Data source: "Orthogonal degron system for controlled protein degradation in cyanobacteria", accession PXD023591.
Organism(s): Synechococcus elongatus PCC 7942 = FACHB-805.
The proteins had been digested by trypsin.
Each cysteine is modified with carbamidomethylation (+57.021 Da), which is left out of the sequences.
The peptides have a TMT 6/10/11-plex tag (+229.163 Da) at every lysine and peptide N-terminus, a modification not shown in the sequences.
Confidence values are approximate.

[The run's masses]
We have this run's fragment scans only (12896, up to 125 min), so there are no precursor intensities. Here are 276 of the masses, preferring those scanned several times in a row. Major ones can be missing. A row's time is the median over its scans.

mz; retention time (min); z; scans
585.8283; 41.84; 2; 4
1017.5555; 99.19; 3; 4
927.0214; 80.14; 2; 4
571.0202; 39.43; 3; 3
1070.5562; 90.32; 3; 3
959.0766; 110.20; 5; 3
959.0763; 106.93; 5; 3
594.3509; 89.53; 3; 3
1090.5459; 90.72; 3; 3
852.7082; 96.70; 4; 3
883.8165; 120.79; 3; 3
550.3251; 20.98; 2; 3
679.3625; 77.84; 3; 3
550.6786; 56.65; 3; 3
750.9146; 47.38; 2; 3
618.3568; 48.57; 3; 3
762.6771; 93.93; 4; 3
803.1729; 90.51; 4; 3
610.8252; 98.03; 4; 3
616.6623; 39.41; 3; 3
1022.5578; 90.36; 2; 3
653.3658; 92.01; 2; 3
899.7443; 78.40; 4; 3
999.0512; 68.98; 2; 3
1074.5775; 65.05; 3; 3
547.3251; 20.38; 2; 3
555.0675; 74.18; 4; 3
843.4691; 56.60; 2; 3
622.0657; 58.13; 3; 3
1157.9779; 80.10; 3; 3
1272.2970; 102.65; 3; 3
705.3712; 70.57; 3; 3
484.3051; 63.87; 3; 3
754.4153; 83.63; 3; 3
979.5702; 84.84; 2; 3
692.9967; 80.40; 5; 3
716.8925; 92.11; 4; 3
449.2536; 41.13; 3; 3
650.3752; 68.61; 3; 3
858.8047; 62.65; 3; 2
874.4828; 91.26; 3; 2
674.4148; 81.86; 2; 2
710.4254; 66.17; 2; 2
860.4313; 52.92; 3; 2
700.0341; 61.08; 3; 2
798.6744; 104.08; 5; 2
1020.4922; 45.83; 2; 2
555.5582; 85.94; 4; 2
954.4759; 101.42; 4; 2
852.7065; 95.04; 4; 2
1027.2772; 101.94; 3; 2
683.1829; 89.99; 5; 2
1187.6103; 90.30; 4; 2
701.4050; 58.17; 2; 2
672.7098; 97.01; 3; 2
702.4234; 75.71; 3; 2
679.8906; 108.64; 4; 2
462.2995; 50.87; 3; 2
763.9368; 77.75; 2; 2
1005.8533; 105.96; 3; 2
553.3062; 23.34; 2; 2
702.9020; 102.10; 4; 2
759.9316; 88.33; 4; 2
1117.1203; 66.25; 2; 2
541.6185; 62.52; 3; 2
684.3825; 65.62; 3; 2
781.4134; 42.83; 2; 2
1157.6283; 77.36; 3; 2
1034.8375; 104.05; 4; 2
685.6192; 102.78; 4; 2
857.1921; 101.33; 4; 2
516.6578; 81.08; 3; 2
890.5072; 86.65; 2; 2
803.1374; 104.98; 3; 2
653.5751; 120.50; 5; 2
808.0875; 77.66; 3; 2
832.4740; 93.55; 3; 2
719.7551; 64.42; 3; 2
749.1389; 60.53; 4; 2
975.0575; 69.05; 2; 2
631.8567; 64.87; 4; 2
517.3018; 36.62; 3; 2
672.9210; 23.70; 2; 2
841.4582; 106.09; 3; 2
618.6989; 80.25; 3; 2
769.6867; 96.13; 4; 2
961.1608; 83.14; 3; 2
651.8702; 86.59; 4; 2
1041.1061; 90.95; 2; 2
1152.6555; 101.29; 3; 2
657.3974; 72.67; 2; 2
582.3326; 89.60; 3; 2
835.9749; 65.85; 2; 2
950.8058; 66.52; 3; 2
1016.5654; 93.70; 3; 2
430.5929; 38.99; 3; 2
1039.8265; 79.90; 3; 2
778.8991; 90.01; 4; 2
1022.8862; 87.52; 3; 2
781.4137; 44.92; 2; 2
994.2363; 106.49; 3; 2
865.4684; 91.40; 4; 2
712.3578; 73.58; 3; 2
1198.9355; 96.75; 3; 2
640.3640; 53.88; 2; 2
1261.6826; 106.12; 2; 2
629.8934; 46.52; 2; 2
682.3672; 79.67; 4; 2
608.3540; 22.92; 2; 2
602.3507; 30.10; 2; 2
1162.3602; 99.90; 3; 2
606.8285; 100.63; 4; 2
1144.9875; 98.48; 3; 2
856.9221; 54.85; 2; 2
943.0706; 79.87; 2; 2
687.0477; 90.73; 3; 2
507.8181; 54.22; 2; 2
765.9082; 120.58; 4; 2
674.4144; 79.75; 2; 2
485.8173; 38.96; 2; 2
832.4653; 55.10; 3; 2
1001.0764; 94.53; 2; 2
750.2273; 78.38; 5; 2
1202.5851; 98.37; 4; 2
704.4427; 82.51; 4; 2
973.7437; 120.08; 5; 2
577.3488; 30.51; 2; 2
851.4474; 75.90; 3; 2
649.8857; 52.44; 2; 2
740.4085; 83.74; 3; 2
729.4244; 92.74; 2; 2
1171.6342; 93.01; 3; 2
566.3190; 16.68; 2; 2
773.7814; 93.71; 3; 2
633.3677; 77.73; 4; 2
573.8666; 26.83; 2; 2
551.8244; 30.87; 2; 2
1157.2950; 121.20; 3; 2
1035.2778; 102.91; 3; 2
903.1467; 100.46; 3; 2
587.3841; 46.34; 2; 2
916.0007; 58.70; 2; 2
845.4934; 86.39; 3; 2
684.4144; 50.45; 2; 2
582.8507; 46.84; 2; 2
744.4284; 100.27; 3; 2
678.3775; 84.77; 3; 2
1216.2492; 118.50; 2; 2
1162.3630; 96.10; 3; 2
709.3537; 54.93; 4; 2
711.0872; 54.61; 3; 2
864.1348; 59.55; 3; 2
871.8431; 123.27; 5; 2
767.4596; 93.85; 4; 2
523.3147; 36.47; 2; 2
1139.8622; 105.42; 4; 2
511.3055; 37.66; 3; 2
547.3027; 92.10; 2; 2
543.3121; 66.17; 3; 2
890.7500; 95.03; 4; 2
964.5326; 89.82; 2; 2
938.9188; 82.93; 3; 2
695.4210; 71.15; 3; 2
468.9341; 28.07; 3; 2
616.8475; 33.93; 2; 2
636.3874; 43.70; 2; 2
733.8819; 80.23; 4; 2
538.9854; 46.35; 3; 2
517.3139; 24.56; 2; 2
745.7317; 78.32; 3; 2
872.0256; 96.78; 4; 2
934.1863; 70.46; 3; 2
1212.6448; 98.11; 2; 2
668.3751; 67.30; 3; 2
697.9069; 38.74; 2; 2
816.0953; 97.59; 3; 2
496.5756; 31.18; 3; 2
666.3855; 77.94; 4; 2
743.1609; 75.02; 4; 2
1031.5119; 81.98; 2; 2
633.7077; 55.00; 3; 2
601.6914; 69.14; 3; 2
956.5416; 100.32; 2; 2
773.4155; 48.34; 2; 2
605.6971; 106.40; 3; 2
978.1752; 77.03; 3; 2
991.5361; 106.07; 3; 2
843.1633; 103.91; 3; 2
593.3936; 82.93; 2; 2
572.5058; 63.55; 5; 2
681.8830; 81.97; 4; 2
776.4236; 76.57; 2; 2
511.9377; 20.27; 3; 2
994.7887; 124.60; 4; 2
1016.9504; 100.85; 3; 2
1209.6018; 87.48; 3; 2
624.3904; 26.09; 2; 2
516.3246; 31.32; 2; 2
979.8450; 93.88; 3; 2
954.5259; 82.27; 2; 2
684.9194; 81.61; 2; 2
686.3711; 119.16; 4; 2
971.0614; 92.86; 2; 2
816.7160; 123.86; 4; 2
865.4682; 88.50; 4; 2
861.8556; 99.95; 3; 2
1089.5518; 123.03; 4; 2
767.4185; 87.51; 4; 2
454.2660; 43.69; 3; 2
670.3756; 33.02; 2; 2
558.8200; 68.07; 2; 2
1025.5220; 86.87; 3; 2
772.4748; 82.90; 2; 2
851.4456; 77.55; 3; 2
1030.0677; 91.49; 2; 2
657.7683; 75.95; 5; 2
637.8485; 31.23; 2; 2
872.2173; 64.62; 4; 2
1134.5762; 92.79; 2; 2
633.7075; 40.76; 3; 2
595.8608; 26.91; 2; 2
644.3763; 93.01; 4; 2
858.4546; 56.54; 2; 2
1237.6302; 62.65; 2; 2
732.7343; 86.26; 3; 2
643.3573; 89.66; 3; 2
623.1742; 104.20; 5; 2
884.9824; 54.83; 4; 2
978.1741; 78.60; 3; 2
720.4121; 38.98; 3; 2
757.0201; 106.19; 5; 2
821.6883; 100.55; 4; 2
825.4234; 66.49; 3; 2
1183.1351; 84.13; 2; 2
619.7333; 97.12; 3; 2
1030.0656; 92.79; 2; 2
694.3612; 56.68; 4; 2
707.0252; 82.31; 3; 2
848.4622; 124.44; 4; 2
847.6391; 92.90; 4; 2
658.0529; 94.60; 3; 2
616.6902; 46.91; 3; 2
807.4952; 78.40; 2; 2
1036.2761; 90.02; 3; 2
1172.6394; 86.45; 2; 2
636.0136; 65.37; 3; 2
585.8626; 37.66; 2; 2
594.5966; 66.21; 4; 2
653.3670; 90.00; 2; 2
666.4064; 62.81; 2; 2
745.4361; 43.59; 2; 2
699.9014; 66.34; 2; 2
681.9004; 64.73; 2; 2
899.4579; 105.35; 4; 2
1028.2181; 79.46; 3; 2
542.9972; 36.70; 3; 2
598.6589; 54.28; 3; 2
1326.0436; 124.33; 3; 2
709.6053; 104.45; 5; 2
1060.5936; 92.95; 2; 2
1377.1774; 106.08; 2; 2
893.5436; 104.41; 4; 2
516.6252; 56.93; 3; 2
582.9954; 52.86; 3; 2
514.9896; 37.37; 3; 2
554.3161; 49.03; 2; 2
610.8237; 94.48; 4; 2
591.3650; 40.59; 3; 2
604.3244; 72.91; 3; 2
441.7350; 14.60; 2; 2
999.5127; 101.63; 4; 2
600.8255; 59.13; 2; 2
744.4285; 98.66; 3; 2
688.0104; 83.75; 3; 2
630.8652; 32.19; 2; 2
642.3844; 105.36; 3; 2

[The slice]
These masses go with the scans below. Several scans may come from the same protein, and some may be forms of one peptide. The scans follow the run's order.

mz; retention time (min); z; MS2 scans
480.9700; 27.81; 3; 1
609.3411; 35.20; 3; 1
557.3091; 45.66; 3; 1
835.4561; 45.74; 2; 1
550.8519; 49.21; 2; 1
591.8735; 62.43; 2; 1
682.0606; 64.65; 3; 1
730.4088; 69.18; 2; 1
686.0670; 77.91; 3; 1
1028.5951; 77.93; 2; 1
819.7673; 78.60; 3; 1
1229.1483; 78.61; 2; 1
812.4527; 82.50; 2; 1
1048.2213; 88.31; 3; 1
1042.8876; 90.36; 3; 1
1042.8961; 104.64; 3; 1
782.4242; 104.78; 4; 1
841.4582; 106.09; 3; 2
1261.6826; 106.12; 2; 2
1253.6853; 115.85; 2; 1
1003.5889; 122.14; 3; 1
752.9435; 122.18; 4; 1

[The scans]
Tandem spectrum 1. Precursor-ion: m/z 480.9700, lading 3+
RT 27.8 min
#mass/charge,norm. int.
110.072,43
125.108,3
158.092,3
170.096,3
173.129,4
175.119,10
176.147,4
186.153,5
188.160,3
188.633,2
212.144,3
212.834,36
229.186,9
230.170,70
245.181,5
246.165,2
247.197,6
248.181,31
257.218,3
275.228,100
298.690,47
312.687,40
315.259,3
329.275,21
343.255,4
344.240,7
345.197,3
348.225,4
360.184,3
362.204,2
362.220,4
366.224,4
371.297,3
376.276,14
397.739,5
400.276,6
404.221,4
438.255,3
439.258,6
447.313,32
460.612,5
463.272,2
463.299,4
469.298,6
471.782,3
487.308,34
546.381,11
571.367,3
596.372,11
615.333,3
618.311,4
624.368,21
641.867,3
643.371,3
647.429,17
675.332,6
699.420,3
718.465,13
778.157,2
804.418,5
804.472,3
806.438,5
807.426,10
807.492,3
Leading candidate: IGSHVATVAK
Confidence: 0.99
Annotation: 110.07 (H immonium) | 230.17 (tag ion) | 312.69 (b(4)^2+) | 315.26 (a(1)) | 343.26 (b(1)) | 362.22 (b(5)^2+) | 376.28 (y(1)) | 397.74 (b(6)^2+) | 400.28 (b(2)) | 439.26 (b(7)-H2O^2+) | 447.31 (y(2)) | 469.30 (b(3)-H2O) | 487.31 (b(3)) | 546.38 (y(3)) | 596.37 (a(4)) | 624.37 (b(4)) | 647.43 (y(4)) | 718.47 (y(5))

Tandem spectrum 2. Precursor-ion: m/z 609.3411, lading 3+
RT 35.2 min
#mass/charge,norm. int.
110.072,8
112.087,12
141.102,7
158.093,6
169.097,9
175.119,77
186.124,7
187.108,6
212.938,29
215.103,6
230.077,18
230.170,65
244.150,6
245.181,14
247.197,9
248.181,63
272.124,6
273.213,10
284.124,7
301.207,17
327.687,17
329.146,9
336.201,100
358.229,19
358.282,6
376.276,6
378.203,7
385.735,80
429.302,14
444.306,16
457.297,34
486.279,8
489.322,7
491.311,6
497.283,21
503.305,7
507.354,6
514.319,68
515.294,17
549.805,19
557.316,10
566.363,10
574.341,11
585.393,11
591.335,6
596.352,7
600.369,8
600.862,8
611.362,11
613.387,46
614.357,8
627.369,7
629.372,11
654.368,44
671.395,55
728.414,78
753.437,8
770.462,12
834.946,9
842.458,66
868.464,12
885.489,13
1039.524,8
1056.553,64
Leading candidate: AGVGVDNVDVPAATRR
Confidence: 0.99
Annotation: 112.09 (R-NH3 immonium) | 141.10 (internal PA-CO) | 158.09 (y(1)-NH3) | 169.10 (internal PA) | 175.12 (y(1)) | 187.11 (internal VD-CO) | 215.10 (internal VD) | 230.08 (internal DN) | 230.17 (tag ion) | 272.12 (internal GVD) | 273.21 (a(1)) | 301.21 (b(1)) | 327.69 (y(6)-NH3^2+) | 329.15 (internal VDN) | 336.20 (y(6)^2+) | 358.23 (b(2)) | 385.74 (y(7)^2+) | 429.30 (a(3)) | 457.30 (b(3)) | 486.28 (y(4)-NH3) | 497.28 (internal PAATR) | 503.31 (y(4)) | 514.32 (b(4)) | 549.81 (y(10)^2+) | 557.32 (y(5)-NH3) | 574.34 (y(5)) | 585.39 (a(5)) | 613.39 (b(5)) | 654.37 (y(6)-NH3) | 671.40 (y(6)) | 728.41 (b(6)) | 753.44 (y(7)-NH3) | 770.46 (y(7)) | 842.46 (b(7)) | 868.46 (y(8)-NH3) | 885.49 (y(8)) | 1039.52 (b(9)-NH3) | 1056.55 (b(9))

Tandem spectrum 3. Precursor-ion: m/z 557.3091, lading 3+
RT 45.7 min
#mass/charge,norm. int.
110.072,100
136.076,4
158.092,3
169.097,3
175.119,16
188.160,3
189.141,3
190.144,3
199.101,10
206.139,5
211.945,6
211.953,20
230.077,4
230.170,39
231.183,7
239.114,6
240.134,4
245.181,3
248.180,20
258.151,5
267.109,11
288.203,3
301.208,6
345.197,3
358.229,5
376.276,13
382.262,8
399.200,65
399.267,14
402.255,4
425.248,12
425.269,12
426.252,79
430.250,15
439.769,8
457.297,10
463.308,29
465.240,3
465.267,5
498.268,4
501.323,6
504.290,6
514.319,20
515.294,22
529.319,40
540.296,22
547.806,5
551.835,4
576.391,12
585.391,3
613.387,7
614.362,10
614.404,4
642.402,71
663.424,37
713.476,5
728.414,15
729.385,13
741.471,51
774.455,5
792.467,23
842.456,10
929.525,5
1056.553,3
Compared with scan 2, the neutral mass is about 156.10 Da lighter. The peaks in common include scan 2's b(2), b(3), b(4), b(5), b(6), b(7), b(9) and y(1). Shifted by that mass, divided by the ion's charge: that scan's y(6) to 515.29 (y(5) here), y(6)^2+ to 258.15 (y(5)^2+ here), y(7) to 614.36 (y(6) here), y(8) to 729.39 (y(7) here).
Leading candidate: AGVGVDNVDVPAATR
Confidence: 0.99
Annotation: 158.09 (y(1)-NH3) | 175.12 (y(1)) | 230.17 (tag ion) | 258.15 (y(5)^2+) | 301.21 (b(1)) | 358.23 (b(2)) | 457.30 (b(3)) | 498.27 (y(5)-NH3) | 514.32 (b(4)) | 515.29 (y(5)) | 585.39 (a(5)) | 613.39 (b(5)) | 614.36 (y(6)) | 728.41 (b(6)) | 729.39 (y(7)) | 842.46 (b(7)) | 1056.55 (b(9))
Likely also present: AEVLVHESLSK, charge 3, m/z 557.33; its peaks: 376.28 (y(1)) | 430.25 (b(2)) | 463.31 (y(2)) | 529.32 (b(3)) | 576.39 (y(3)) | 642.40 (b(4)) | 663.42 (y(4)) | 741.47 (b(5)) | 792.47 (y(5)) | 929.53 (y(6))

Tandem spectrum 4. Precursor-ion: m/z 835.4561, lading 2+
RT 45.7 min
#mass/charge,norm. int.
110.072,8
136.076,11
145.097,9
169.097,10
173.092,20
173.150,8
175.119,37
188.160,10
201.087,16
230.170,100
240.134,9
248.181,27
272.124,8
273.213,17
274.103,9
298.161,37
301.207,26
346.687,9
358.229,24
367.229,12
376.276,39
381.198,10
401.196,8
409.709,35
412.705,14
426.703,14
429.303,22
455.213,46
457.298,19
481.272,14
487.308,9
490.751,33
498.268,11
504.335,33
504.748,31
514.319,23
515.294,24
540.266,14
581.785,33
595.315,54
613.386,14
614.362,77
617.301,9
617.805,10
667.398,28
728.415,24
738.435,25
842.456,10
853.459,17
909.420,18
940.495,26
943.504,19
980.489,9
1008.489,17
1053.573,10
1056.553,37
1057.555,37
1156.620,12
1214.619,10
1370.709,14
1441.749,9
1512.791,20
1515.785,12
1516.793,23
The same neutral mass as scan 3, in a different charge state and at about the same time. Recurring here: scan 3's b(4), b(5), b(6), b(7), b(9), y(1), y(5) and y(6).
Leading candidate: AGVGVDNVDVPAATR
Confidence: 0.99
Annotation: 175.12 (y(1)) | 230.17 (tag ion) | 240.13 (internal PAA) | 272.12 (internal GVD) | 273.21 (a(1)) | 301.21 (b(1)) | 358.23 (b(2)) | 429.30 (a(3)) | 457.30 (b(3)) | 498.27 (y(5)-NH3) | 514.32 (b(4)) | 515.29 (y(5)) | 613.39 (b(5)) | 614.36 (y(6)) | 728.42 (b(6)) | 842.46 (b(7)) | 1056.55 (b(9)) | 1057.56 (b(9) M+1)

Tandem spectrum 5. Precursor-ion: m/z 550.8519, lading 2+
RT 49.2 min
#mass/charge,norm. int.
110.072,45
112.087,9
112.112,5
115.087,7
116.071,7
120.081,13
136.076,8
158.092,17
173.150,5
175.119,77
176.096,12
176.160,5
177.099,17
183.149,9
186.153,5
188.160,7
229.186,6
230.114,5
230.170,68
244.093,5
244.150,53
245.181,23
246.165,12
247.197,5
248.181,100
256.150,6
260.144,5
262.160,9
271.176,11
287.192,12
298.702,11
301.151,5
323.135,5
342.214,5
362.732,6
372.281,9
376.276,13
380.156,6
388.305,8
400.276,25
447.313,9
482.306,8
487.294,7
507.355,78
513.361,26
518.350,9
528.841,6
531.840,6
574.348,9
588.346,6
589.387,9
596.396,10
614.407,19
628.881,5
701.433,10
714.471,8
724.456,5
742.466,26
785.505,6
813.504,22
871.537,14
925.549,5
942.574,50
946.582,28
Leading candidate: GLLTQALR
Confidence: 0.99
Annotation: 112.09 (R-NH3 immonium) | 158.09 (y(1)-NH3) | 175.12 (y(1)) | 230.17 (tag ion) | 244.15 (y(4)^2+) | 271.18 (y(2)-NH3) | 287.19 (b(1)) | 301.15 (internal TQA) | 342.21 (y(3)-NH3) | 372.28 (a(2)) | 400.28 (b(2)) | 487.29 (y(4)) | 513.36 (b(3)) | 588.35 (y(5)) | 596.40 (b(4)-H2O) | 614.41 (b(4)) | 701.43 (y(6)) | 714.47 (a(5)) | 724.46 (b(5)-H2O) | 742.47 (b(5)) | 785.51 (a(6)) | 813.50 (b(6))

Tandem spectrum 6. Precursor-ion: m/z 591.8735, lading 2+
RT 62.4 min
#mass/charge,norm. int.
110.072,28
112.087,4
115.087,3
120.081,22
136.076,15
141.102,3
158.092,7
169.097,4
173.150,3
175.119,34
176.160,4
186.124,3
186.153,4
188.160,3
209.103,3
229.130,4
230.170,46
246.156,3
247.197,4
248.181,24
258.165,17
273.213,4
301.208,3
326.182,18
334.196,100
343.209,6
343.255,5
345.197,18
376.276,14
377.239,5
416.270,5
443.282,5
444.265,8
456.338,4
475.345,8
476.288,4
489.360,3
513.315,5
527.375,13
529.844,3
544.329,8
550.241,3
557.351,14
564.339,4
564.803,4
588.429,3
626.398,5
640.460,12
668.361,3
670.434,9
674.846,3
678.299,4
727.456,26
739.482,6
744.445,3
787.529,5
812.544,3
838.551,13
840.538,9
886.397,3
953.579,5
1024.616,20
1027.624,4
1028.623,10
Leading candidate: DVLLGLPAR
Confidence: 0.99
Annotation: 112.09 (R-NH3 immonium) | 158.09 (y(1)-NH3) | 175.12 (y(1)) | 229.13 (y(2)-NH3) | 230.17 (tag ion) | 246.16 (y(2)) | 326.18 (y(3)-NH3) | 343.21 (y(3)) | 345.20 (b(1)) | 416.27 (a(2)) | 444.27 (b(2)) | 513.32 (y(5)) | 557.35 (b(3)) | 626.40 (y(6)) | 670.43 (b(4)) | 727.46 (b(5)) | 739.48 (y(7)) | 812.54 (a(6)) | 838.55 (y(8)) | 840.54 (b(6))

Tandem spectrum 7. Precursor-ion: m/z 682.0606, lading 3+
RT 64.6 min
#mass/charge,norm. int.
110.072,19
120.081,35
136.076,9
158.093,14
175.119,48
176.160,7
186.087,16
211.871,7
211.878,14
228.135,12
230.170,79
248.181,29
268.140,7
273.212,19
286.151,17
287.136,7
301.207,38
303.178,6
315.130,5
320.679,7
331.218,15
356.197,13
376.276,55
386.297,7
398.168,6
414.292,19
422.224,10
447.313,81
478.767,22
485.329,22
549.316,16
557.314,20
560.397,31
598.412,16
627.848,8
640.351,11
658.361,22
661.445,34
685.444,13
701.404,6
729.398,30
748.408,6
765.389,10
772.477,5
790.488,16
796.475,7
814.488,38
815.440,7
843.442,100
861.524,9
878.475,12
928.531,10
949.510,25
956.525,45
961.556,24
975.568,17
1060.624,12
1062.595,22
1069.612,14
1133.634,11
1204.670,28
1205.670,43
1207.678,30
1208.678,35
Leading candidate: TPETANLINAETLAK
Confidence: 0.99
Annotation: 230.17 (tag ion) | 287.14 (internal TAN) | 315.13 (internal NAE) | 331.22 (b(1)) | 376.28 (y(1)) | 447.31 (y(2)) | 557.31 (b(3)) | 560.40 (y(3)) | 640.35 (b(4)-H2O) | 658.36 (b(4)) | 661.45 (y(4)) | 701.40 (a(5)) | 729.40 (b(5)) | 772.48 (y(5)-H2O) | 790.49 (y(5)) | 843.44 (b(6)) | 861.52 (y(6)) | 928.53 (a(7)) | 956.53 (b(7)) | 975.57 (y(7)) | 1069.61 (b(8))
Likely also present: AIALSEFVQR, charge 2, m/z 681.90; its peaks: 175.12 (y(1)) | 303.18 (y(2)) | 414.29 (b(2)) | 485.33 (b(3)) | 549.32 (y(4)) | 598.41 (b(4)) | 685.44 (b(5)) | 765.39 (y(6)) | 814.49 (b(6)) | 878.48 (y(7)) | 949.51 (y(8)) | 961.56 (b(7)) | 1060.62 (b(8)) | 1062.60 (y(9))

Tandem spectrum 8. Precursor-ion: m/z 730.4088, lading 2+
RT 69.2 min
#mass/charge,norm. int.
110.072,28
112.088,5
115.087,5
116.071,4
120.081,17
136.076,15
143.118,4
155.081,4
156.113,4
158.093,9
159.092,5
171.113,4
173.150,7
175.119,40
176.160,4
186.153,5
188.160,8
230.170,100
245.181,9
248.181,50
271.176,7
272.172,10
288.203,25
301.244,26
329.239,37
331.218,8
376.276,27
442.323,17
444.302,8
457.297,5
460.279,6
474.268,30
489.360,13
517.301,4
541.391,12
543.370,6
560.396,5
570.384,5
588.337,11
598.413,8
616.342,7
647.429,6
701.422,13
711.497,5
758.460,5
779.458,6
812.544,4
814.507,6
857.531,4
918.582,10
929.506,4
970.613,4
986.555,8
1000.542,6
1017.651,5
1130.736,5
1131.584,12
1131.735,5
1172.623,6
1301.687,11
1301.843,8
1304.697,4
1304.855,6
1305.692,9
Leading candidate: VMGALLGDGEIR
Confidence: 0.99
Annotation: 112.09 (R-NH3 immonium) | 158.09 (y(1)-NH3) | 175.12 (y(1)) | 230.17 (tag ion) | 271.18 (y(2)-NH3) | 288.20 (y(2)) | 301.24 (a(1)) | 329.24 (b(1)) | 460.28 (b(2)) | 474.27 (y(4)) | 517.30 (b(3)) | 588.34 (b(4)) | 701.42 (b(5)) | 814.51 (b(6)) | 986.56 (b(8)) | 1000.54 (y(10)) | 1131.58 (y(11)) | 1172.62 (b(10))
Likely also present: VIVGLTSAIK, charge 2, m/z 729.99; its peaks: 376.28 (y(1)) | 442.32 (b(2)) | 489.36 (y(2)) | 541.39 (b(3)) | 560.40 (y(3)) | 598.41 (b(4)) | 647.43 (y(4)) | 711.50 (b(5)) | 812.54 (b(6)) | 918.58 (y(7)) | 970.61 (b(8)) | 1017.65 (y(8)) | 1130.74 (y(9))

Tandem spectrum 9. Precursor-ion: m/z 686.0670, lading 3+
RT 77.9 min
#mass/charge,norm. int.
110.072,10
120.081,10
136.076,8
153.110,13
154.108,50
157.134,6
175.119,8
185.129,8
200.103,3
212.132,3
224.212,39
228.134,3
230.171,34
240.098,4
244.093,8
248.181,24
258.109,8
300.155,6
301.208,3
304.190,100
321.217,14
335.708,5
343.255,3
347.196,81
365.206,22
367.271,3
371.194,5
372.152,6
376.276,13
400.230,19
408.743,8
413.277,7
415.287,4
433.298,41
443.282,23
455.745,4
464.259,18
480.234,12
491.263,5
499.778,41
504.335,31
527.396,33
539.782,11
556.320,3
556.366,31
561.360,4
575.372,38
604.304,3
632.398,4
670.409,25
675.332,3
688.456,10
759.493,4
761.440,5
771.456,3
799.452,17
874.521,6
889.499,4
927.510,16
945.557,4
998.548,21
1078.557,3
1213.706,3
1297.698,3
Leading candidate: GGVINEQALADAIAAGK
Confidence: 0.99
Annotation: 200.10 (internal AAG) | 230.17 (tag ion) | 258.11 (internal ADA) | 300.16 (internal LAD) | 371.19 (internal ALAD) | 372.15 (internal NEQ) | 376.28 (y(1)) | 415.29 (a(3)) | 433.30 (y(2)) | 443.28 (b(3)) | 504.34 (y(3)) | 556.37 (b(4)) | 575.37 (y(4)) | 670.41 (b(5)) | 688.46 (y(5)) | 759.49 (y(6)) | 771.46 (a(6)) | 799.45 (b(6)) | 874.52 (y(7)) | 927.51 (b(7)) | 945.56 (y(8)) | 998.55 (b(8)) | 1297.70 (b(11))

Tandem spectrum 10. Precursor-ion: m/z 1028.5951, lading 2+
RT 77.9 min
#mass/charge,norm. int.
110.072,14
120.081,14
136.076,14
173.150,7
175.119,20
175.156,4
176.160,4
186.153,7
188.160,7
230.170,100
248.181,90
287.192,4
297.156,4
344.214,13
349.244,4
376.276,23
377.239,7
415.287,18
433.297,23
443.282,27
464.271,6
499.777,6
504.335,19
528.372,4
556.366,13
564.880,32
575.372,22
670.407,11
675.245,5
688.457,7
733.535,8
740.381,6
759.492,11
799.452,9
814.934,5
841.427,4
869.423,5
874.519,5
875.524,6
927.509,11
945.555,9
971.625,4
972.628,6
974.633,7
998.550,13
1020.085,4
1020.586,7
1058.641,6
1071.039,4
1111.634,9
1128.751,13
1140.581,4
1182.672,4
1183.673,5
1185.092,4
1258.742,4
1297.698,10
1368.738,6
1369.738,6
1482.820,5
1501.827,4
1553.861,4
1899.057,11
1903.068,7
Same neutral mass as scan 9, in a different charge state and at about the same time. Shared peaks include that scan's y(1), y(2), y(3), y(4), y(5), y(6), y(7) and y(8).
Leading candidate: GGVINEQALADAIAAGK
Confidence: 0.99
Annotation: 230.17 (tag ion) | 287.19 (b(1)) | 344.21 (b(2)) | 376.28 (y(1)) | 415.29 (a(3)) | 433.30 (y(2)) | 443.28 (b(3)) | 504.34 (y(3)) | 528.37 (a(4)) | 556.37 (b(4)) | 575.37 (y(4)) | 670.41 (b(5)) | 688.46 (y(5)) | 759.49 (y(6)) | 799.45 (b(6)) | 874.52 (y(7)) | 927.51 (b(7)) | 945.56 (y(8)) | 998.55 (b(8)) | 1020.09 (precursor-NH3^2+) | 1020.59 (precursor-NH3^2+ M+1) | 1058.64 (y(9)) | 1111.63 (b(9)) | 1182.67 (b(10)) | 1183.67 (b(10) M+1) | 1297.70 (b(11)) | 1368.74 (b(12)) | 1369.74 (b(12) M+1) | 1482.82 (y(13)-H2O)

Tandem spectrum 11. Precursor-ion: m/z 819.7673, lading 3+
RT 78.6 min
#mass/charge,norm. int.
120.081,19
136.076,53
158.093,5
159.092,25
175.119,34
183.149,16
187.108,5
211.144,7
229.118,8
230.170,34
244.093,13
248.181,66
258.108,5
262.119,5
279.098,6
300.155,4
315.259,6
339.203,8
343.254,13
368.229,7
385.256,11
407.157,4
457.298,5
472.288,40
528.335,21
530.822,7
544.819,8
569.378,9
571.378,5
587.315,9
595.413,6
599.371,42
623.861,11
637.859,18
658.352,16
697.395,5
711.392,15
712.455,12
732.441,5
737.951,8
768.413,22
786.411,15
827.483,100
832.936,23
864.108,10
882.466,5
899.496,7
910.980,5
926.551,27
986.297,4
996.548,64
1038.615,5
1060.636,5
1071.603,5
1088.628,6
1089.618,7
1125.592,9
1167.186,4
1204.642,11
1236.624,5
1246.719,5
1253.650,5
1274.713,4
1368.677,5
Leading candidate: IGGAALDVYDQEPLQADSPLR
Confidence: 0.99
Annotation: 136.08 (Y immonium) | 158.09 (y(1)-NH3) | 175.12 (y(1)) | 183.15 (internal PL-CO) | 211.14 (internal PL) | 229.12 (internal LD) | 230.17 (tag ion) | 244.09 (internal DQ) | 258.11 (internal QE) | 279.10 (internal YD) | 300.16 (internal ALD) | 315.26 (a(1)) | 339.20 (internal PLQ) | 343.25 (b(1)) | 368.23 (y(3)-NH3) | 385.26 (y(3)) | 407.16 (internal YDQ) | 457.30 (b(3)) | 472.29 (y(4)) | 528.34 (b(4)) | 571.38 (a(5)) | 587.32 (y(5)) | 599.37 (b(5)) | 658.35 (y(6)) | 712.46 (b(6)) | 786.41 (y(7)) | 827.48 (b(7)) | 882.47 (y(8)-NH3) | 899.50 (y(8)) | 926.55 (b(8)) | 996.55 (y(9)) | 1071.60 (b(9)-H2O) | 1089.62 (b(9)) | 1125.59 (y(10)) | 1204.64 (b(10)) | 1236.62 (y(11)-NH3) | 1253.65 (y(11)) | 1368.68 (y(12))

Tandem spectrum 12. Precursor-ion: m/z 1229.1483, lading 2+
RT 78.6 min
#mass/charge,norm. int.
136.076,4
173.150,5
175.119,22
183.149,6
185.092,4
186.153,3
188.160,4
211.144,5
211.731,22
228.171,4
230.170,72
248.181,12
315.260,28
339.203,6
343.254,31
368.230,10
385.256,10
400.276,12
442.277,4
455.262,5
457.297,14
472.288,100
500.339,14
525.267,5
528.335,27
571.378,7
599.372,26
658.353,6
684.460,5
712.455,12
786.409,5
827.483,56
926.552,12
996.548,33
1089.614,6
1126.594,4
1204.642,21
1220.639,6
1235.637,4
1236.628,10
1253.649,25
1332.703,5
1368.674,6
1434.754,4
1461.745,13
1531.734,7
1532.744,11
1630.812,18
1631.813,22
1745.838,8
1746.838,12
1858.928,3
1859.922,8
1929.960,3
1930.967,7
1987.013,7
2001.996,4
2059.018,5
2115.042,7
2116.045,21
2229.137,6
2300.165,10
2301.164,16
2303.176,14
The same neutral mass as scan 11, in a different charge state and at about the same time. Shared peaks include that scan's y(1), y(3), y(4), y(6), y(7), y(9), y(11) and y(12).
Leading candidate: IGGAALDVYDQEPLQADSPLR
Confidence: 0.99
Annotation: 136.08 (Y immonium) | 175.12 (y(1)) | 183.15 (internal PL-CO) | 185.09 (internal SP) | 211.14 (internal PL) | 230.17 (tag ion) | 315.26 (a(1)) | 339.20 (internal PLQ) | 343.25 (b(1)) | 368.23 (y(3)-NH3) | 385.26 (y(3)) | 400.28 (b(2)) | 455.26 (y(4)-NH3) | 457.30 (b(3)) | 472.29 (y(4)) | 500.34 (a(4)) | 525.27 (internal PLQAD) | 528.34 (b(4)) | 571.38 (a(5)) | 599.37 (b(5)) | 658.35 (y(6)) | 684.46 (a(6)) | 712.46 (b(6)) | 786.41 (y(7)) | 827.48 (b(7)) | 926.55 (b(8)) | 996.55 (y(9)) | 1089.61 (b(9)) | 1204.64 (b(10)) | 1220.64 (precursor-NH3^2+) | 1235.64 (y(11)-H2O) | 1236.63 (y(11)-NH3) | 1253.65 (y(11)) | 1332.70 (b(11)) | 1368.67 (y(12)) | 1461.75 (b(12)) | 1531.73 (y(13)) | 1532.74 (y(13) M+1) | 1630.81 (y(14)) | 1631.81 (y(14) M+1) | 1745.84 (y(15)) | 1746.84 (y(15) M+1) | 1858.93 (y(16)) | 1929.96 (y(17)) | 1930.97 (y(17) M+1) | 2115.04 (y(20))

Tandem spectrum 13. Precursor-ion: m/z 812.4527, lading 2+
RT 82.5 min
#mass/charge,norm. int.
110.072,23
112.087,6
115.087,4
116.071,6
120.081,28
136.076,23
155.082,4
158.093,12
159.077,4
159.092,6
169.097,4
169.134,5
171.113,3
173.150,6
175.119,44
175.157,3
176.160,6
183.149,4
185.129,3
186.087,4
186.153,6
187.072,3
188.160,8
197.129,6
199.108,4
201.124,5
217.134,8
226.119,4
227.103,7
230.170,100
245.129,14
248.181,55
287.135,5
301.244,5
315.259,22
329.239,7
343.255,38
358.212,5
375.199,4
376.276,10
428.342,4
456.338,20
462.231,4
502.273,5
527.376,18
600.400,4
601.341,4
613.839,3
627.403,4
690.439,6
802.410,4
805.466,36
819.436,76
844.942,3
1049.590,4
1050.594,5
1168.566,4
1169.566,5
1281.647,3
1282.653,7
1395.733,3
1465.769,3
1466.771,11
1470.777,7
Leading candidate: LLAYDPFISAER
Confidence: 0.99
Annotation: 112.09 (R-NH3 immonium) | 120.08 (F immonium) | 136.08 (Y immonium) | 158.09 (y(1)-NH3) | 159.08 (internal SA) | 175.12 (y(1)) | 185.13 (internal LA) | 201.12 (internal IS) | 217.13 (internal PF-CO) | 230.17 (tag ion) | 245.13 (internal PF) | 287.14 (y(2)-NH3) | 315.26 (a(1)) | 343.26 (b(1)) | 358.21 (internal PFI) | 375.20 (y(3)) | 428.34 (a(2)) | 456.34 (b(2)) | 462.23 (y(4)) | 527.38 (b(3)) | 690.44 (b(4)) | 802.41 (y(7)-NH3) | 805.47 (b(5)) | 819.44 (y(7)) | 1049.59 (b(7)) | 1050.59 (b(7) M+1) | 1168.57 (y(10)) | 1281.65 (y(11))

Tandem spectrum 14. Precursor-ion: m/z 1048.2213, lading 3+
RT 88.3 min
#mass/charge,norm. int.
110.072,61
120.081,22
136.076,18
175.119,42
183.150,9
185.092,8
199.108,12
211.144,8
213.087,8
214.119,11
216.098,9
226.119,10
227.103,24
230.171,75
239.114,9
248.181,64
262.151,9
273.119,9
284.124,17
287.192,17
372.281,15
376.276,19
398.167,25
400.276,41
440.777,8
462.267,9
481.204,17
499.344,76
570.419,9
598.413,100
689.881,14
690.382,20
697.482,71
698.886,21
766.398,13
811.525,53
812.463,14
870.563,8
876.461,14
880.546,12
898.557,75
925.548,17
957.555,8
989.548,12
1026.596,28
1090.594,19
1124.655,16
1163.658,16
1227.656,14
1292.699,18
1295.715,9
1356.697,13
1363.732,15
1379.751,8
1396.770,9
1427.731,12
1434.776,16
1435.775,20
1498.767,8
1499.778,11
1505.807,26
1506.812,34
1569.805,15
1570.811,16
Leading candidate: GIVVVNSPEGNTIAAAEHTLAM[+15.9949]M[+15.9949]LSLSR
Confidence: 0.90
Annotation: 110.07 (H immonium) | 175.12 (y(1)) | 185.09 (internal SP) | 199.11 (internal PE-CO) | 214.12 (internal VN) | 216.10 (internal NT) | 227.10 (internal PE) | 230.17 (tag ion) | 239.11 (internal HT) | 262.15 (y(2)) | 273.12 (internal GNT) | 284.12 (internal PEG) | 287.19 (b(1)) | 372.28 (a(2)) | 398.17 (internal PEGN) | 400.28 (b(2)) | 462.27 (y(4)) | 499.34 (b(3)) | 570.42 (a(4)) | 598.41 (b(4)) | 697.48 (b(5)) | 811.53 (b(6)) | 870.56 (a(7)) | 876.46 (y(8)-CH4SO) | 880.55 (b(7)-H2O) | 898.56 (b(7)) | 989.55 (y(9)-CH4SO) | 1090.59 (y(10)-CH4SO) | 1124.66 (b(9)) | 1163.66 (b(10)-H2O) | 1227.66 (y(11)-CH4SO) | 1295.72 (b(11)) | 1356.70 (y(12)-CH4SO) | 1396.77 (b(12)) | 1427.73 (y(13)-CH4SO) | 1498.77 (y(14)-CH4SO) | 1499.78 (y(14)-CH4SO M+1) | 1569.81 (y(15)-CH4SO) | 1570.81 (y(15)-CH4SO M+1)

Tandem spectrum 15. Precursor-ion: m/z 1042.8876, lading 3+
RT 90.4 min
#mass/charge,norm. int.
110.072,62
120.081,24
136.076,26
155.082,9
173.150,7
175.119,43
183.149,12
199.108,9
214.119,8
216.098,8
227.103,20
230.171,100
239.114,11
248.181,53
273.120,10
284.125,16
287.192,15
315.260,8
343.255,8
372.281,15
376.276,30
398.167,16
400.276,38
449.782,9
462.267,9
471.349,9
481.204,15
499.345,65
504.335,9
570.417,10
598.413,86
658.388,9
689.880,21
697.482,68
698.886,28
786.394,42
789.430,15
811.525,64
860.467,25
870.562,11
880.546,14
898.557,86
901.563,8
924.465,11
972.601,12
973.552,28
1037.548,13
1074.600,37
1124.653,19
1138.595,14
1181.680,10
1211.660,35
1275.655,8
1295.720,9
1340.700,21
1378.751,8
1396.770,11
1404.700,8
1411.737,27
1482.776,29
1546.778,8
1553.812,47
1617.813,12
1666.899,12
Relative to scan 14, this peptide measures about 16.00 Da lighter. Shared peaks include scan 14's b(5), b(6), b(7), b(9), b(11), b(12), y(1) and y(4).
Leading candidate: GIVVVNSPEGNTIAAAEHTLAMM[+15.9949]LSLSR
Confidence: 0.50
Not ruled out: GIVVVNSPEGNTIAAAEHTLAM[+15.9949]MLSLSR, probability 0.50
Annotation for the leading candidate: 110.07 (H immonium) | 175.12 (y(1)) | 199.11 (internal PE-CO) | 214.12 (internal VN) | 216.10 (internal NT) | 227.10 (internal PE) | 230.17 (tag ion) | 239.11 (internal HT) | 273.12 (internal GNT) | 284.13 (internal PEG) | 287.19 (b(1)) | 372.28 (a(2)) | 398.17 (internal PEGN) | 400.28 (b(2)) | 462.27 (y(4)) | 471.35 (a(3)) | 499.35 (b(3)) | 570.42 (a(4)) | 598.41 (b(4)) | 658.39 (y(6)-CH4SO) | 697.48 (b(5)) | 789.43 (y(7)-CH4SO) | 811.53 (b(6)) | 860.47 (y(8)-CH4SO) | 870.56 (a(7)) | 880.55 (b(7)-H2O) | 898.56 (b(7)) | 924.47 (y(8)) | 973.55 (y(9)-CH4SO) | 1037.55 (y(9)) | 1074.60 (y(10)-CH4SO) | 1124.65 (b(9)) | 1138.60 (y(10)) | 1181.68 (b(10)) | 1211.66 (y(11)-CH4SO) | 1275.66 (y(11)) | 1295.72 (b(11)) | 1340.70 (y(12)-CH4SO) | 1378.75 (b(12)-H2O) | 1396.77 (b(12)) | 1404.70 (y(12)) | 1411.74 (y(27)-H2O^2+) | 1482.78 (y(14)-CH4SO) | 1546.78 (y(14)) | 1553.81 (y(15)-CH4SO) | 1617.81 (y(15)) | 1666.90 (y(16)-CH4SO)

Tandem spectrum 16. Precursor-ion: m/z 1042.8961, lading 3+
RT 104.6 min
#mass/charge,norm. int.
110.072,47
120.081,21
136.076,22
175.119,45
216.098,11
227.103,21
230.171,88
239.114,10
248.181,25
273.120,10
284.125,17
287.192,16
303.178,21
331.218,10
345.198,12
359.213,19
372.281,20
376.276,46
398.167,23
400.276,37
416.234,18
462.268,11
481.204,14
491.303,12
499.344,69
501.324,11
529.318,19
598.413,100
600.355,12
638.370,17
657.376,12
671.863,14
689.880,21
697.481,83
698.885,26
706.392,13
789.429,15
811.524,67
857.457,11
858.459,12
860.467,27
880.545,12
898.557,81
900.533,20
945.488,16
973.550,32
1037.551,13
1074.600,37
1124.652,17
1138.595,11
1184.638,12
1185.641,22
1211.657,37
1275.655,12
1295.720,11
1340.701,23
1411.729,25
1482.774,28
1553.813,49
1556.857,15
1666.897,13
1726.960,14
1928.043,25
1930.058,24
Compared with scan 14, this peptide measures about 15.98 Da lighter. The peaks in common include that scan's b(4), b(5), b(6), b(7), b(9), b(11), y(1) and y(4).
Leading candidate: GIVVVNSPEGNTIAAAEHTLAM[+15.9949]MLSLSR
Confidence: 0.95
Annotation: 110.07 (H immonium) | 175.12 (y(1)) | 216.10 (internal NT) | 227.10 (internal PE) | 230.17 (tag ion) | 239.11 (internal HT) | 273.12 (internal GNT) | 284.13 (internal PEG) | 287.19 (b(1)) | 372.28 (a(2)) | 398.17 (internal PEGN) | 400.28 (b(2)) | 462.27 (y(4)) | 499.34 (b(3)) | 598.41 (b(4)) | 697.48 (b(5)) | 706.39 (y(6)) | 789.43 (y(7)-CH4SO) | 811.52 (b(6)) | 860.47 (y(8)-CH4SO) | 880.55 (b(7)-H2O) | 898.56 (b(7)) | 973.55 (y(9)-CH4SO) | 1037.55 (y(9)) | 1074.60 (y(10)-CH4SO) | 1124.65 (b(9)) | 1138.60 (y(10)) | 1211.66 (y(11)-CH4SO) | 1275.66 (y(11)) | 1295.72 (b(11)) | 1340.70 (y(12)-CH4SO) | 1411.73 (y(27)-H2O^2+) | 1482.77 (y(14)-CH4SO) | 1553.81 (y(15)-CH4SO) | 1666.90 (y(16)-CH4SO)
Likely also present: EGLAEQVLDILQLEQR, charge 2, m/z 1042.09; its peaks: 303.18 (y(2)) | 416.23 (b(2)) | 529.32 (b(3)) | 600.36 (b(4)) | 857.46 (b(6)) | 1184.64 (b(9))

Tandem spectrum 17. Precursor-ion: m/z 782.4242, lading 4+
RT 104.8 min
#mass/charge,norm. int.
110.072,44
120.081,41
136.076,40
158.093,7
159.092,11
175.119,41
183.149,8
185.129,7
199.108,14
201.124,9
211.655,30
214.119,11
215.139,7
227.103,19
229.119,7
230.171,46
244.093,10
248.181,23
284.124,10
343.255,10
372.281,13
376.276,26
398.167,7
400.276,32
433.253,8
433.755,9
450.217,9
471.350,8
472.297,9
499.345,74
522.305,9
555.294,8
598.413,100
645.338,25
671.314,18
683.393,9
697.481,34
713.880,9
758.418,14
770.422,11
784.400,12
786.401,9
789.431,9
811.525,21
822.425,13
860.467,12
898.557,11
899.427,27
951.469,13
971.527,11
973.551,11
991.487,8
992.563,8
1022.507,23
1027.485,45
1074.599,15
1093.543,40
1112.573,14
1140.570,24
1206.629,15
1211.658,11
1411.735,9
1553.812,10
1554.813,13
Leading candidate: GIVVVNSPEGNTIAAAEHTLAM[+15.9949]MLSLSR
Confidence: 0.45
Not ruled out: GIVVVNSPEGNTIAAAEHTLAMM[+15.9949]LSLSR, probability 0.45
Annotation for the leading candidate: 110.07 (H immonium) | 158.09 (y(1)-NH3) | 175.12 (y(1)) | 214.12 (internal AAA) | 230.17 (tag ion) | 284.12 (internal PEG) | 372.28 (a(2)) | 398.17 (internal PEGN) | 400.28 (b(2)) | 471.35 (a(3)) | 499.35 (b(3)) | 598.41 (b(4)) | 697.48 (b(5)) | 789.43 (y(7)-CH4SO) | 811.53 (b(6)) | 860.47 (y(8)-CH4SO) | 898.56 (b(7)) | 973.55 (y(9)-CH4SO) | 1074.60 (y(10)-CH4SO) | 1211.66 (y(11)-CH4SO) | 1411.74 (y(27)-H2O^2+) | 1553.81 (y(15)-CH4SO) | 1554.81 (y(15)-CH4SO M+1)

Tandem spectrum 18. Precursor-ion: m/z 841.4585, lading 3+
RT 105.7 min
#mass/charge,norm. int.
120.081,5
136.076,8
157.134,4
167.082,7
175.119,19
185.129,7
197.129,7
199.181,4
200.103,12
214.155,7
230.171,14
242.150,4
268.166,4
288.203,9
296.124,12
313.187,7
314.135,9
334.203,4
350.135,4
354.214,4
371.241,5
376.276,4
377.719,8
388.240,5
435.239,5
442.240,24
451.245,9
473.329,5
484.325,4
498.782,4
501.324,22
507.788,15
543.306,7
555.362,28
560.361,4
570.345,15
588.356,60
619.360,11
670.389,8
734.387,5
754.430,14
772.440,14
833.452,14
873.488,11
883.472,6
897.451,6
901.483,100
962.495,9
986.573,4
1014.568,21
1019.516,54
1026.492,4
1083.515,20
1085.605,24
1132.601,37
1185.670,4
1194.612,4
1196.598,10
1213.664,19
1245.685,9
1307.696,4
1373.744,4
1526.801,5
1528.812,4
Leading candidate: TGLSPSELAQIIGEYDALM[+15.9949]LR
Confidence: 0.90
Annotation: 136.08 (Y immonium) | 157.13 (internal LA-CO) | 175.12 (y(1)) | 185.13 (internal LA) | 200.10 (internal AQ) | 214.16 (internal QI-CO) | 230.17 (tag ion) | 242.15 (internal QI) | 288.20 (y(2)) | 296.12 (internal PSE-H2O) | 313.19 (internal LAQ) | 314.14 (internal PSE) | 350.14 (internal GEY) | 371.24 (y(3)-CH4SO) | 388.24 (b(2)) | 435.24 (y(3)) | 473.33 (a(3)) | 484.33 (y(4)-CH4SO) | 501.32 (b(3)) | 555.36 (y(5)-CH4SO) | 560.36 (a(4)) | 570.35 (b(4)-H2O) | 588.36 (b(4)) | 619.36 (y(5)) | 670.39 (y(6)-CH4SO) | 734.39 (y(6)) | 754.43 (b(6)-H2O) | 772.44 (b(6)) | 833.45 (y(7)-CH4SO) | 873.49 (a(7)) | 883.47 (b(7)-H2O) | 897.45 (y(7)) | 901.48 (b(7)) | 962.50 (y(8)-CH4SO) | 986.57 (a(8)) | 1014.57 (b(8)) | 1019.52 (y(9)-CH4SO) | 1026.49 (y(8)) | 1083.52 (y(9)) | 1085.61 (b(9)) | 1132.60 (y(10)-CH4SO) | 1185.67 (a(10)) | 1196.60 (y(10)) | 1213.66 (b(10)) | 1245.69 (y(11)-CH4SO) | 1373.74 (y(12)-CH4SO)

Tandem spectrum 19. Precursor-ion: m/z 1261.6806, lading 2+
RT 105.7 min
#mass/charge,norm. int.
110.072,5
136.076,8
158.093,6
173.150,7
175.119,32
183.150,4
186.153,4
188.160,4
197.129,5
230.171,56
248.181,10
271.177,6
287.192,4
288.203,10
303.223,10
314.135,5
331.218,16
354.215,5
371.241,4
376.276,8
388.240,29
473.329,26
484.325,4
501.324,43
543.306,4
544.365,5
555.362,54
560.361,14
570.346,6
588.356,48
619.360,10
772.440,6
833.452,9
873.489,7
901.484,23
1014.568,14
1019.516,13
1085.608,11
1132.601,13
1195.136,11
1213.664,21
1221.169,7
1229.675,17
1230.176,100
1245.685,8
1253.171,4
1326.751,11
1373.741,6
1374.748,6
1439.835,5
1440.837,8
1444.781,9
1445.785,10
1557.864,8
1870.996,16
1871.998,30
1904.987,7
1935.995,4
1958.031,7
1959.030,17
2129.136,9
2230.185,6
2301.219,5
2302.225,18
The same neutral mass as scan 18, at another charge and at about the same time. Shared peaks include scan 18's b(6), b(7), b(8), b(9), b(10), y(1), y(2) and y(5).
Leading candidate: TGLSPSELAQIIGEYDALM[+15.9949]LR
Confidence: 0.99
Annotation: 136.08 (Y immonium) | 158.09 (y(1)-NH3) | 175.12 (y(1)) | 230.17 (tag ion) | 271.18 (y(2)-NH3) | 288.20 (y(2)) | 303.22 (a(1)) | 314.14 (internal PSE) | 331.22 (b(1)) | 371.24 (y(3)-CH4SO) | 388.24 (b(2)) | 473.33 (a(3)) | 484.33 (y(4)-CH4SO) | 501.32 (b(3)) | 555.36 (y(5)-CH4SO) | 560.36 (a(4)) | 570.35 (b(4)-H2O) | 588.36 (b(4)) | 619.36 (y(5)) | 772.44 (b(6)) | 833.45 (y(7)-CH4SO) | 873.49 (a(7)) | 901.48 (b(7)) | 1014.57 (b(8)) | 1019.52 (y(9)-CH4SO) | 1085.61 (b(9)) | 1132.60 (y(10)-CH4SO) | 1213.66 (b(10)) | 1229.68 (precursor-CH4SO^2+) | 1245.69 (y(11)-CH4SO) | 1253.17 (precursor-NH3^2+) | 1326.75 (b(11)) | 1373.74 (y(12)-CH4SO) | 1374.75 (y(12)-CH4SO M+1) | 1439.84 (b(12)) | 1440.84 (b(12) M+1) | 1444.78 (y(13)-CH4SO) | 1445.79 (y(13)-CH4SO M+1) | 1557.86 (y(14)-CH4SO) | 1871.00 (y(17)-CH4SO) | 1872.00 (y(17)-CH4SO M+1) | 1958.03 (y(18)-CH4SO) | 1959.03 (y(18)-CH4SO M+1)

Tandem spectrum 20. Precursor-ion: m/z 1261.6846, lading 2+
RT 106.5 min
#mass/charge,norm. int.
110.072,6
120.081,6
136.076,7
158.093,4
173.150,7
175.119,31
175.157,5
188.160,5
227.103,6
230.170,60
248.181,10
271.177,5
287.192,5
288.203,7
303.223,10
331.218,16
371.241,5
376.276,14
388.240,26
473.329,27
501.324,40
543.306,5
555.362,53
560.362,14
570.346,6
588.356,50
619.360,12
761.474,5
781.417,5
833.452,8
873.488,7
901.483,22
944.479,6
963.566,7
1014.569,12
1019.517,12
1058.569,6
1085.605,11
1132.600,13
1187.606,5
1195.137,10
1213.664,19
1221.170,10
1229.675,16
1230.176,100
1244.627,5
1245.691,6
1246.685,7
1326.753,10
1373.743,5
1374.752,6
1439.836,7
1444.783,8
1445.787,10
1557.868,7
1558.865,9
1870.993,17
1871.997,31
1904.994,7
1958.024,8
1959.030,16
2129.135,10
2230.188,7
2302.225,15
The same neutral mass as scan 18, at another charge. The peaks in common include scan 18's b(4), b(7), b(8), b(9), b(10), y(1), y(2) and y(5).
Leading candidate: TGLSPSELAQIIGEYDALM[+15.9949]LR
Confidence: 0.90
Annotation: 136.08 (Y immonium) | 158.09 (y(1)-NH3) | 175.12 (y(1)) | 230.17 (tag ion) | 271.18 (y(2)-NH3) | 288.20 (y(2)) | 303.22 (a(1)) | 331.22 (b(1)) | 371.24 (y(3)-CH4SO) | 388.24 (b(2)) | 473.33 (a(3)) | 501.32 (b(3)) | 555.36 (y(5)-CH4SO) | 560.36 (a(4)) | 570.35 (b(4)-H2O) | 588.36 (b(4)) | 619.36 (y(5)) | 833.45 (y(7)-CH4SO) | 873.49 (a(7)) | 901.48 (b(7)) | 1014.57 (b(8)) | 1019.52 (y(9)-CH4SO) | 1085.61 (b(9)) | 1132.60 (y(10)-CH4SO) | 1213.66 (b(10)) | 1229.68 (precursor-CH4SO^2+) | 1245.69 (y(11)-CH4SO) | 1246.69 (y(11)-CH4SO M+1) | 1326.75 (b(11)) | 1373.74 (y(12)-CH4SO) | 1374.75 (y(12)-CH4SO M+1) | 1439.84 (b(12)) | 1444.78 (y(13)-CH4SO) | 1445.79 (y(13)-CH4SO M+1) | 1557.87 (y(14)-CH4SO) | 1558.87 (y(14)-CH4SO M+1) | 1870.99 (y(17)-CH4SO) | 1872.00 (y(17)-CH4SO M+1) | 1958.02 (y(18)-CH4SO) | 1959.03 (y(18)-CH4SO M+1)
Likely also present: GHGTQAYIEGPELPAGTAIAVLEDVVTTGGSALK, charge 3, m/z 1261.03; its peaks: 376.28 (y(1)) | 761.47 (y(6)) | 781.42 (b(6)) | 944.48 (b(7)) | 963.57 (y(8))

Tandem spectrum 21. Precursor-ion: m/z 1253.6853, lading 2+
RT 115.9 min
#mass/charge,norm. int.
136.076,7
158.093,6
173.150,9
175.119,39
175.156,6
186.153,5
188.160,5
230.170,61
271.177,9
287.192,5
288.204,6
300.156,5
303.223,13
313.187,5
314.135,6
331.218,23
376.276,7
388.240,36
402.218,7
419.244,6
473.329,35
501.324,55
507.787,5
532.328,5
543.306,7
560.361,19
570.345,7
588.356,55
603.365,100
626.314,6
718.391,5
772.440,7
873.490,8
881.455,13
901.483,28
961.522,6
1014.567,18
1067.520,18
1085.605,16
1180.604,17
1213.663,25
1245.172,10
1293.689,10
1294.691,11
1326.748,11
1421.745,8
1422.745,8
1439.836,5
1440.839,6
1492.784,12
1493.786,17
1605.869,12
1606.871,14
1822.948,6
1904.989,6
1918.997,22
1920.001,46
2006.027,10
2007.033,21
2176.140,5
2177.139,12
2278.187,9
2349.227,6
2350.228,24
Against scan 19, this peptide measures about 15.99 Da lighter. Shared peaks include scan 19's b(7), b(8), b(9), b(10), b(11), b(12), y(1) and y(2). Moved by the same mass: that scan's y(5) to 603.37.
Leading candidate: TGLSPSELAQIIGEYDALMLR
Confidence: 0.90
Annotation: 136.08 (Y immonium) | 158.09 (y(1)-NH3) | 175.12 (y(1)) | 230.17 (tag ion) | 271.18 (y(2)-NH3) | 288.20 (y(2)) | 300.16 (internal IGE) | 303.22 (a(1)) | 313.19 (internal LAQ) | 314.14 (internal PSE) | 331.22 (b(1)) | 388.24 (b(2)) | 402.22 (y(3)-NH3) | 419.24 (y(3)) | 473.33 (a(3)) | 501.32 (b(3)) | 532.33 (y(4)) | 560.36 (a(4)) | 570.35 (b(4)-H2O) | 588.36 (b(4)) | 603.37 (y(5)) | 626.31 (internal PSELAQ) | 718.39 (y(6)) | 772.44 (b(6)) | 873.49 (a(7)) | 881.46 (y(7)) | 901.48 (b(7)) | 1014.57 (b(8)) | 1067.52 (y(9)) | 1085.61 (b(9)) | 1180.60 (y(10)) | 1213.66 (b(10)) | 1245.17 (precursor-NH3^2+) | 1293.69 (y(11)) | 1294.69 (y(11) M+1) | 1326.75 (b(11)) | 1421.75 (y(12)) | 1422.75 (y(12) M+1) | 1439.84 (b(12)) | 1440.84 (b(12) M+1) | 1492.78 (y(13)) | 1493.79 (y(13) M+1) | 1605.87 (y(14)) | 1606.87 (y(14) M+1) | 1919.00 (y(17)) | 1920.00 (y(17) M+1) | 2006.03 (y(18)) | 2007.03 (y(18) M+1) | 2176.14 (y(20)) | 2177.14 (y(20) M+1)

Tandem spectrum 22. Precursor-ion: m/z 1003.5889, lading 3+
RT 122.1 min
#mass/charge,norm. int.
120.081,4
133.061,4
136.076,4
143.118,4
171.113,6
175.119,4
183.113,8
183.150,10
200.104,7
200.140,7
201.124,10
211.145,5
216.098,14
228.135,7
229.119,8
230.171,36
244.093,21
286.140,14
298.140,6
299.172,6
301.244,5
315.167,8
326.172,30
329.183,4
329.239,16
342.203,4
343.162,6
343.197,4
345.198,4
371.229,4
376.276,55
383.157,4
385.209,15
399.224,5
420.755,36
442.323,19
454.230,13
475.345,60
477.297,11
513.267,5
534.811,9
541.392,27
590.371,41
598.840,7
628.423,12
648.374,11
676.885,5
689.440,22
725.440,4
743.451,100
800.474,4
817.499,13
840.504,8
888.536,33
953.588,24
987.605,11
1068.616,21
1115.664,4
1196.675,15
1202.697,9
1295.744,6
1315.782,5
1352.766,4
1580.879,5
Leading candidate: VLVSDPIDQVGLDILSQVAQVDVK
Confidence: 0.99
Annotation: 143.12 (internal GL-CO) | 171.11 (internal GL) | 183.11 (internal LS-H2O) | 183.15 (internal PI-CO) | 200.10 (internal AQ) | 200.14 (internal QV-CO) | 201.12 (internal LS) | 211.15 (internal PI) | 216.10 (internal SQ) | 228.14 (internal QV) | 229.12 (internal ID) | 230.17 (tag ion) | 244.09 (internal DQ) | 286.14 (internal GLD) | 299.17 (internal QVA) | 301.24 (a(1)) | 315.17 (internal SQV) | 326.17 (internal DPI) | 329.18 (internal LSQ) | 329.24 (b(1)) | 342.20 (internal LDI) | 343.16 (internal DQV) | 376.28 (y(1)) | 385.21 (internal VGLD) | 399.22 (internal GLDI) | 442.32 (b(2)) | 454.23 (internal PIDQ) | 475.35 (y(2)) | 541.39 (b(3)) | 590.37 (y(3)) | 628.42 (b(4)) | 689.44 (y(4)) | 725.44 (b(5)-H2O) | 743.45 (b(5)) | 800.47 (y(5)-NH3) | 817.50 (y(5)) | 840.50 (b(6)) | 888.54 (y(6)) | 953.59 (b(7)) | 987.61 (y(7)) | 1068.62 (b(8)) | 1115.66 (y(8)) | 1196.68 (b(9)) | 1202.70 (y(9)) | 1295.74 (b(10)) | 1315.78 (y(10)) | 1352.77 (b(11)) | 1580.88 (b(13))

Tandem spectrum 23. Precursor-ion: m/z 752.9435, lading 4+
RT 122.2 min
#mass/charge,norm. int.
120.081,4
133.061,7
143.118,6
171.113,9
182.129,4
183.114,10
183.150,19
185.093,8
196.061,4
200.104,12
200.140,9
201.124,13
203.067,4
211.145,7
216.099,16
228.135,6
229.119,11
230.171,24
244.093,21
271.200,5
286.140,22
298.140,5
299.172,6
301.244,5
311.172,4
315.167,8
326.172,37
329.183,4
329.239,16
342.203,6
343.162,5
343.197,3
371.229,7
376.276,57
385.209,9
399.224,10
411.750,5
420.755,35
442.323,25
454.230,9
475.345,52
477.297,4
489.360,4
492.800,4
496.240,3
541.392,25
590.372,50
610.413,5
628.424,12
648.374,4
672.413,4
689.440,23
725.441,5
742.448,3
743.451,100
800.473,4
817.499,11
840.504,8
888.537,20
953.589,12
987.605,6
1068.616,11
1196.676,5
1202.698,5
The same neutral mass as scan 22, in a different charge state and at about the same time. The peaks in common include scan 22's y(1), y(2), y(3), y(4), y(5), y(6), y(7) and y(9).
Leading candidate: VLVSDPIDQVGLDILSQVAQVDVK
Confidence: 0.99
Annotation: 143.12 (internal GL-CO) | 171.11 (internal GL) | 183.11 (internal LS-H2O) | 183.15 (internal PI-CO) | 200.10 (internal AQ) | 200.14 (internal QV-CO) | 201.12 (internal LS) | 203.07 (internal SD) | 211.15 (internal PI) | 216.10 (internal SQ) | 228.14 (internal QV) | 229.12 (internal ID) | 230.17 (tag ion) | 244.09 (internal DQ) | 286.14 (internal GLD) | 299.17 (internal QVA) | 301.24 (a(1)) | 311.17 (internal LSQ-H2O) | 315.17 (internal SQV) | 326.17 (internal DPI) | 329.18 (internal LSQ) | 329.24 (b(1)) | 342.20 (internal LDI) | 343.16 (internal DQV) | 376.28 (y(1)) | 385.21 (internal VGLD) | 399.22 (internal GLDI) | 442.32 (b(2)) | 454.23 (internal PIDQ) | 475.35 (y(2)) | 541.39 (b(3)) | 590.37 (y(3)) | 610.41 (b(4)-H2O) | 628.42 (b(4)) | 672.41 (y(4)-NH3) | 689.44 (y(4)) | 725.44 (b(5)-H2O) | 743.45 (b(5)) | 800.47 (y(5)-NH3) | 817.50 (y(5)) | 840.50 (b(6)) | 888.54 (y(6)) | 953.59 (b(7)) | 987.61 (y(7)) | 1068.62 (b(8)) | 1196.68 (b(9)) | 1202.70 (y(9))

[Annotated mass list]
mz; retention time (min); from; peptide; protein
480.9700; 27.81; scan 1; IGSHVATVAK; D-3-phosphoglycerate dehydrogenase (Q31N38)
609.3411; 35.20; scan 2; AGVGVDNVDVPAATRR; D-3-phosphoglycerate dehydrogenase (Q31N38)
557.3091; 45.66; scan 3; AGVGVDNVDVPAATR; D-3-phosphoglycerate dehydrogenase (Q31N38)
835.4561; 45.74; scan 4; AGVGVDNVDVPAATR; D-3-phosphoglycerate dehydrogenase (Q31N38)
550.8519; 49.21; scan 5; GLLTQALR; D-3-phosphoglycerate dehydrogenase (Q31N38)
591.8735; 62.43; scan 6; DVLLGLPAR; D-3-phosphoglycerate dehydrogenase (Q31N38)
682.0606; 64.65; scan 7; TPETANLINAETLAK; D-3-phosphoglycerate dehydrogenase (Q31N38)
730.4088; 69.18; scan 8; VMGALLGDGEIR; D-3-phosphoglycerate dehydrogenase (Q31N38)
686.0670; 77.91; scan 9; GGVINEQALADAIAAGK; D-3-phosphoglycerate dehydrogenase (Q31N38)
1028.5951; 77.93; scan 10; GGVINEQALADAIAAGK; D-3-phosphoglycerate dehydrogenase (Q31N38)
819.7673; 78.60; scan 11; IGGAALDVYDQEPLQADSPLR; D-3-phosphoglycerate dehydrogenase (Q31N38)
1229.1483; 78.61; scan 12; IGGAALDVYDQEPLQADSPLR; D-3-phosphoglycerate dehydrogenase (Q31N38)
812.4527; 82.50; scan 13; LLAYDPFISAER; D-3-phosphoglycerate dehydrogenase (Q31N38)
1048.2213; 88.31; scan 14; GIVVVNSPEGNTIAAAEHTLAM[+15.9949]M[+15.9949]LSLSR; D-3-phosphoglycerate dehydrogenase (Q31N38)
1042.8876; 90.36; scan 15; GIVVVNSPEGNTIAAAEHTLAMM[+15.9949]LSLSR (site uncertain); D-3-phosphoglycerate dehydrogenase (Q31N38)
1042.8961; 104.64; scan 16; GIVVVNSPEGNTIAAAEHTLAM[+15.9949]MLSLSR; D-3-phosphoglycerate dehydrogenase (Q31N38)
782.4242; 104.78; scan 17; GIVVVNSPEGNTIAAAEHTLAM[+15.9949]MLSLSR (site uncertain); D-3-phosphoglycerate dehydrogenase (Q31N38)
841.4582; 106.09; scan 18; TGLSPSELAQIIGEYDALM[+15.9949]LR; D-3-phosphoglycerate dehydrogenase (Q31N38)
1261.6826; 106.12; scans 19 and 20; TGLSPSELAQIIGEYDALM[+15.9949]LR; D-3-phosphoglycerate dehydrogenase (Q31N38)
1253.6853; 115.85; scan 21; TGLSPSELAQIIGEYDALMLR; D-3-phosphoglycerate dehydrogenase (Q31N38)
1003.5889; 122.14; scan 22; VLVSDPIDQVGLDILSQVAQVDVK; D-3-phosphoglycerate dehydrogenase (Q31N38)
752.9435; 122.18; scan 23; VLVSDPIDQVGLDILSQVAQVDVK; D-3-phosphoglycerate dehydrogenase (Q31N38)

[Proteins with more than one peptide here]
- Scans 1, 2, 3, 4, 5, 6, 7, 8, 9, 10, 11, 12, 13, 14, 15, 16, 17, 18, 19, 20, 21, 22 and 23: 13 peptides of D-3-phosphoglycerate dehydrogenase (Synpcc7942_1501, Q31N38). These scans cover residues 21-65, 87-130, 167-176, 182-193, 221-235, 248-285, 318-326, 390-397 and 446-457 of its 546 residues.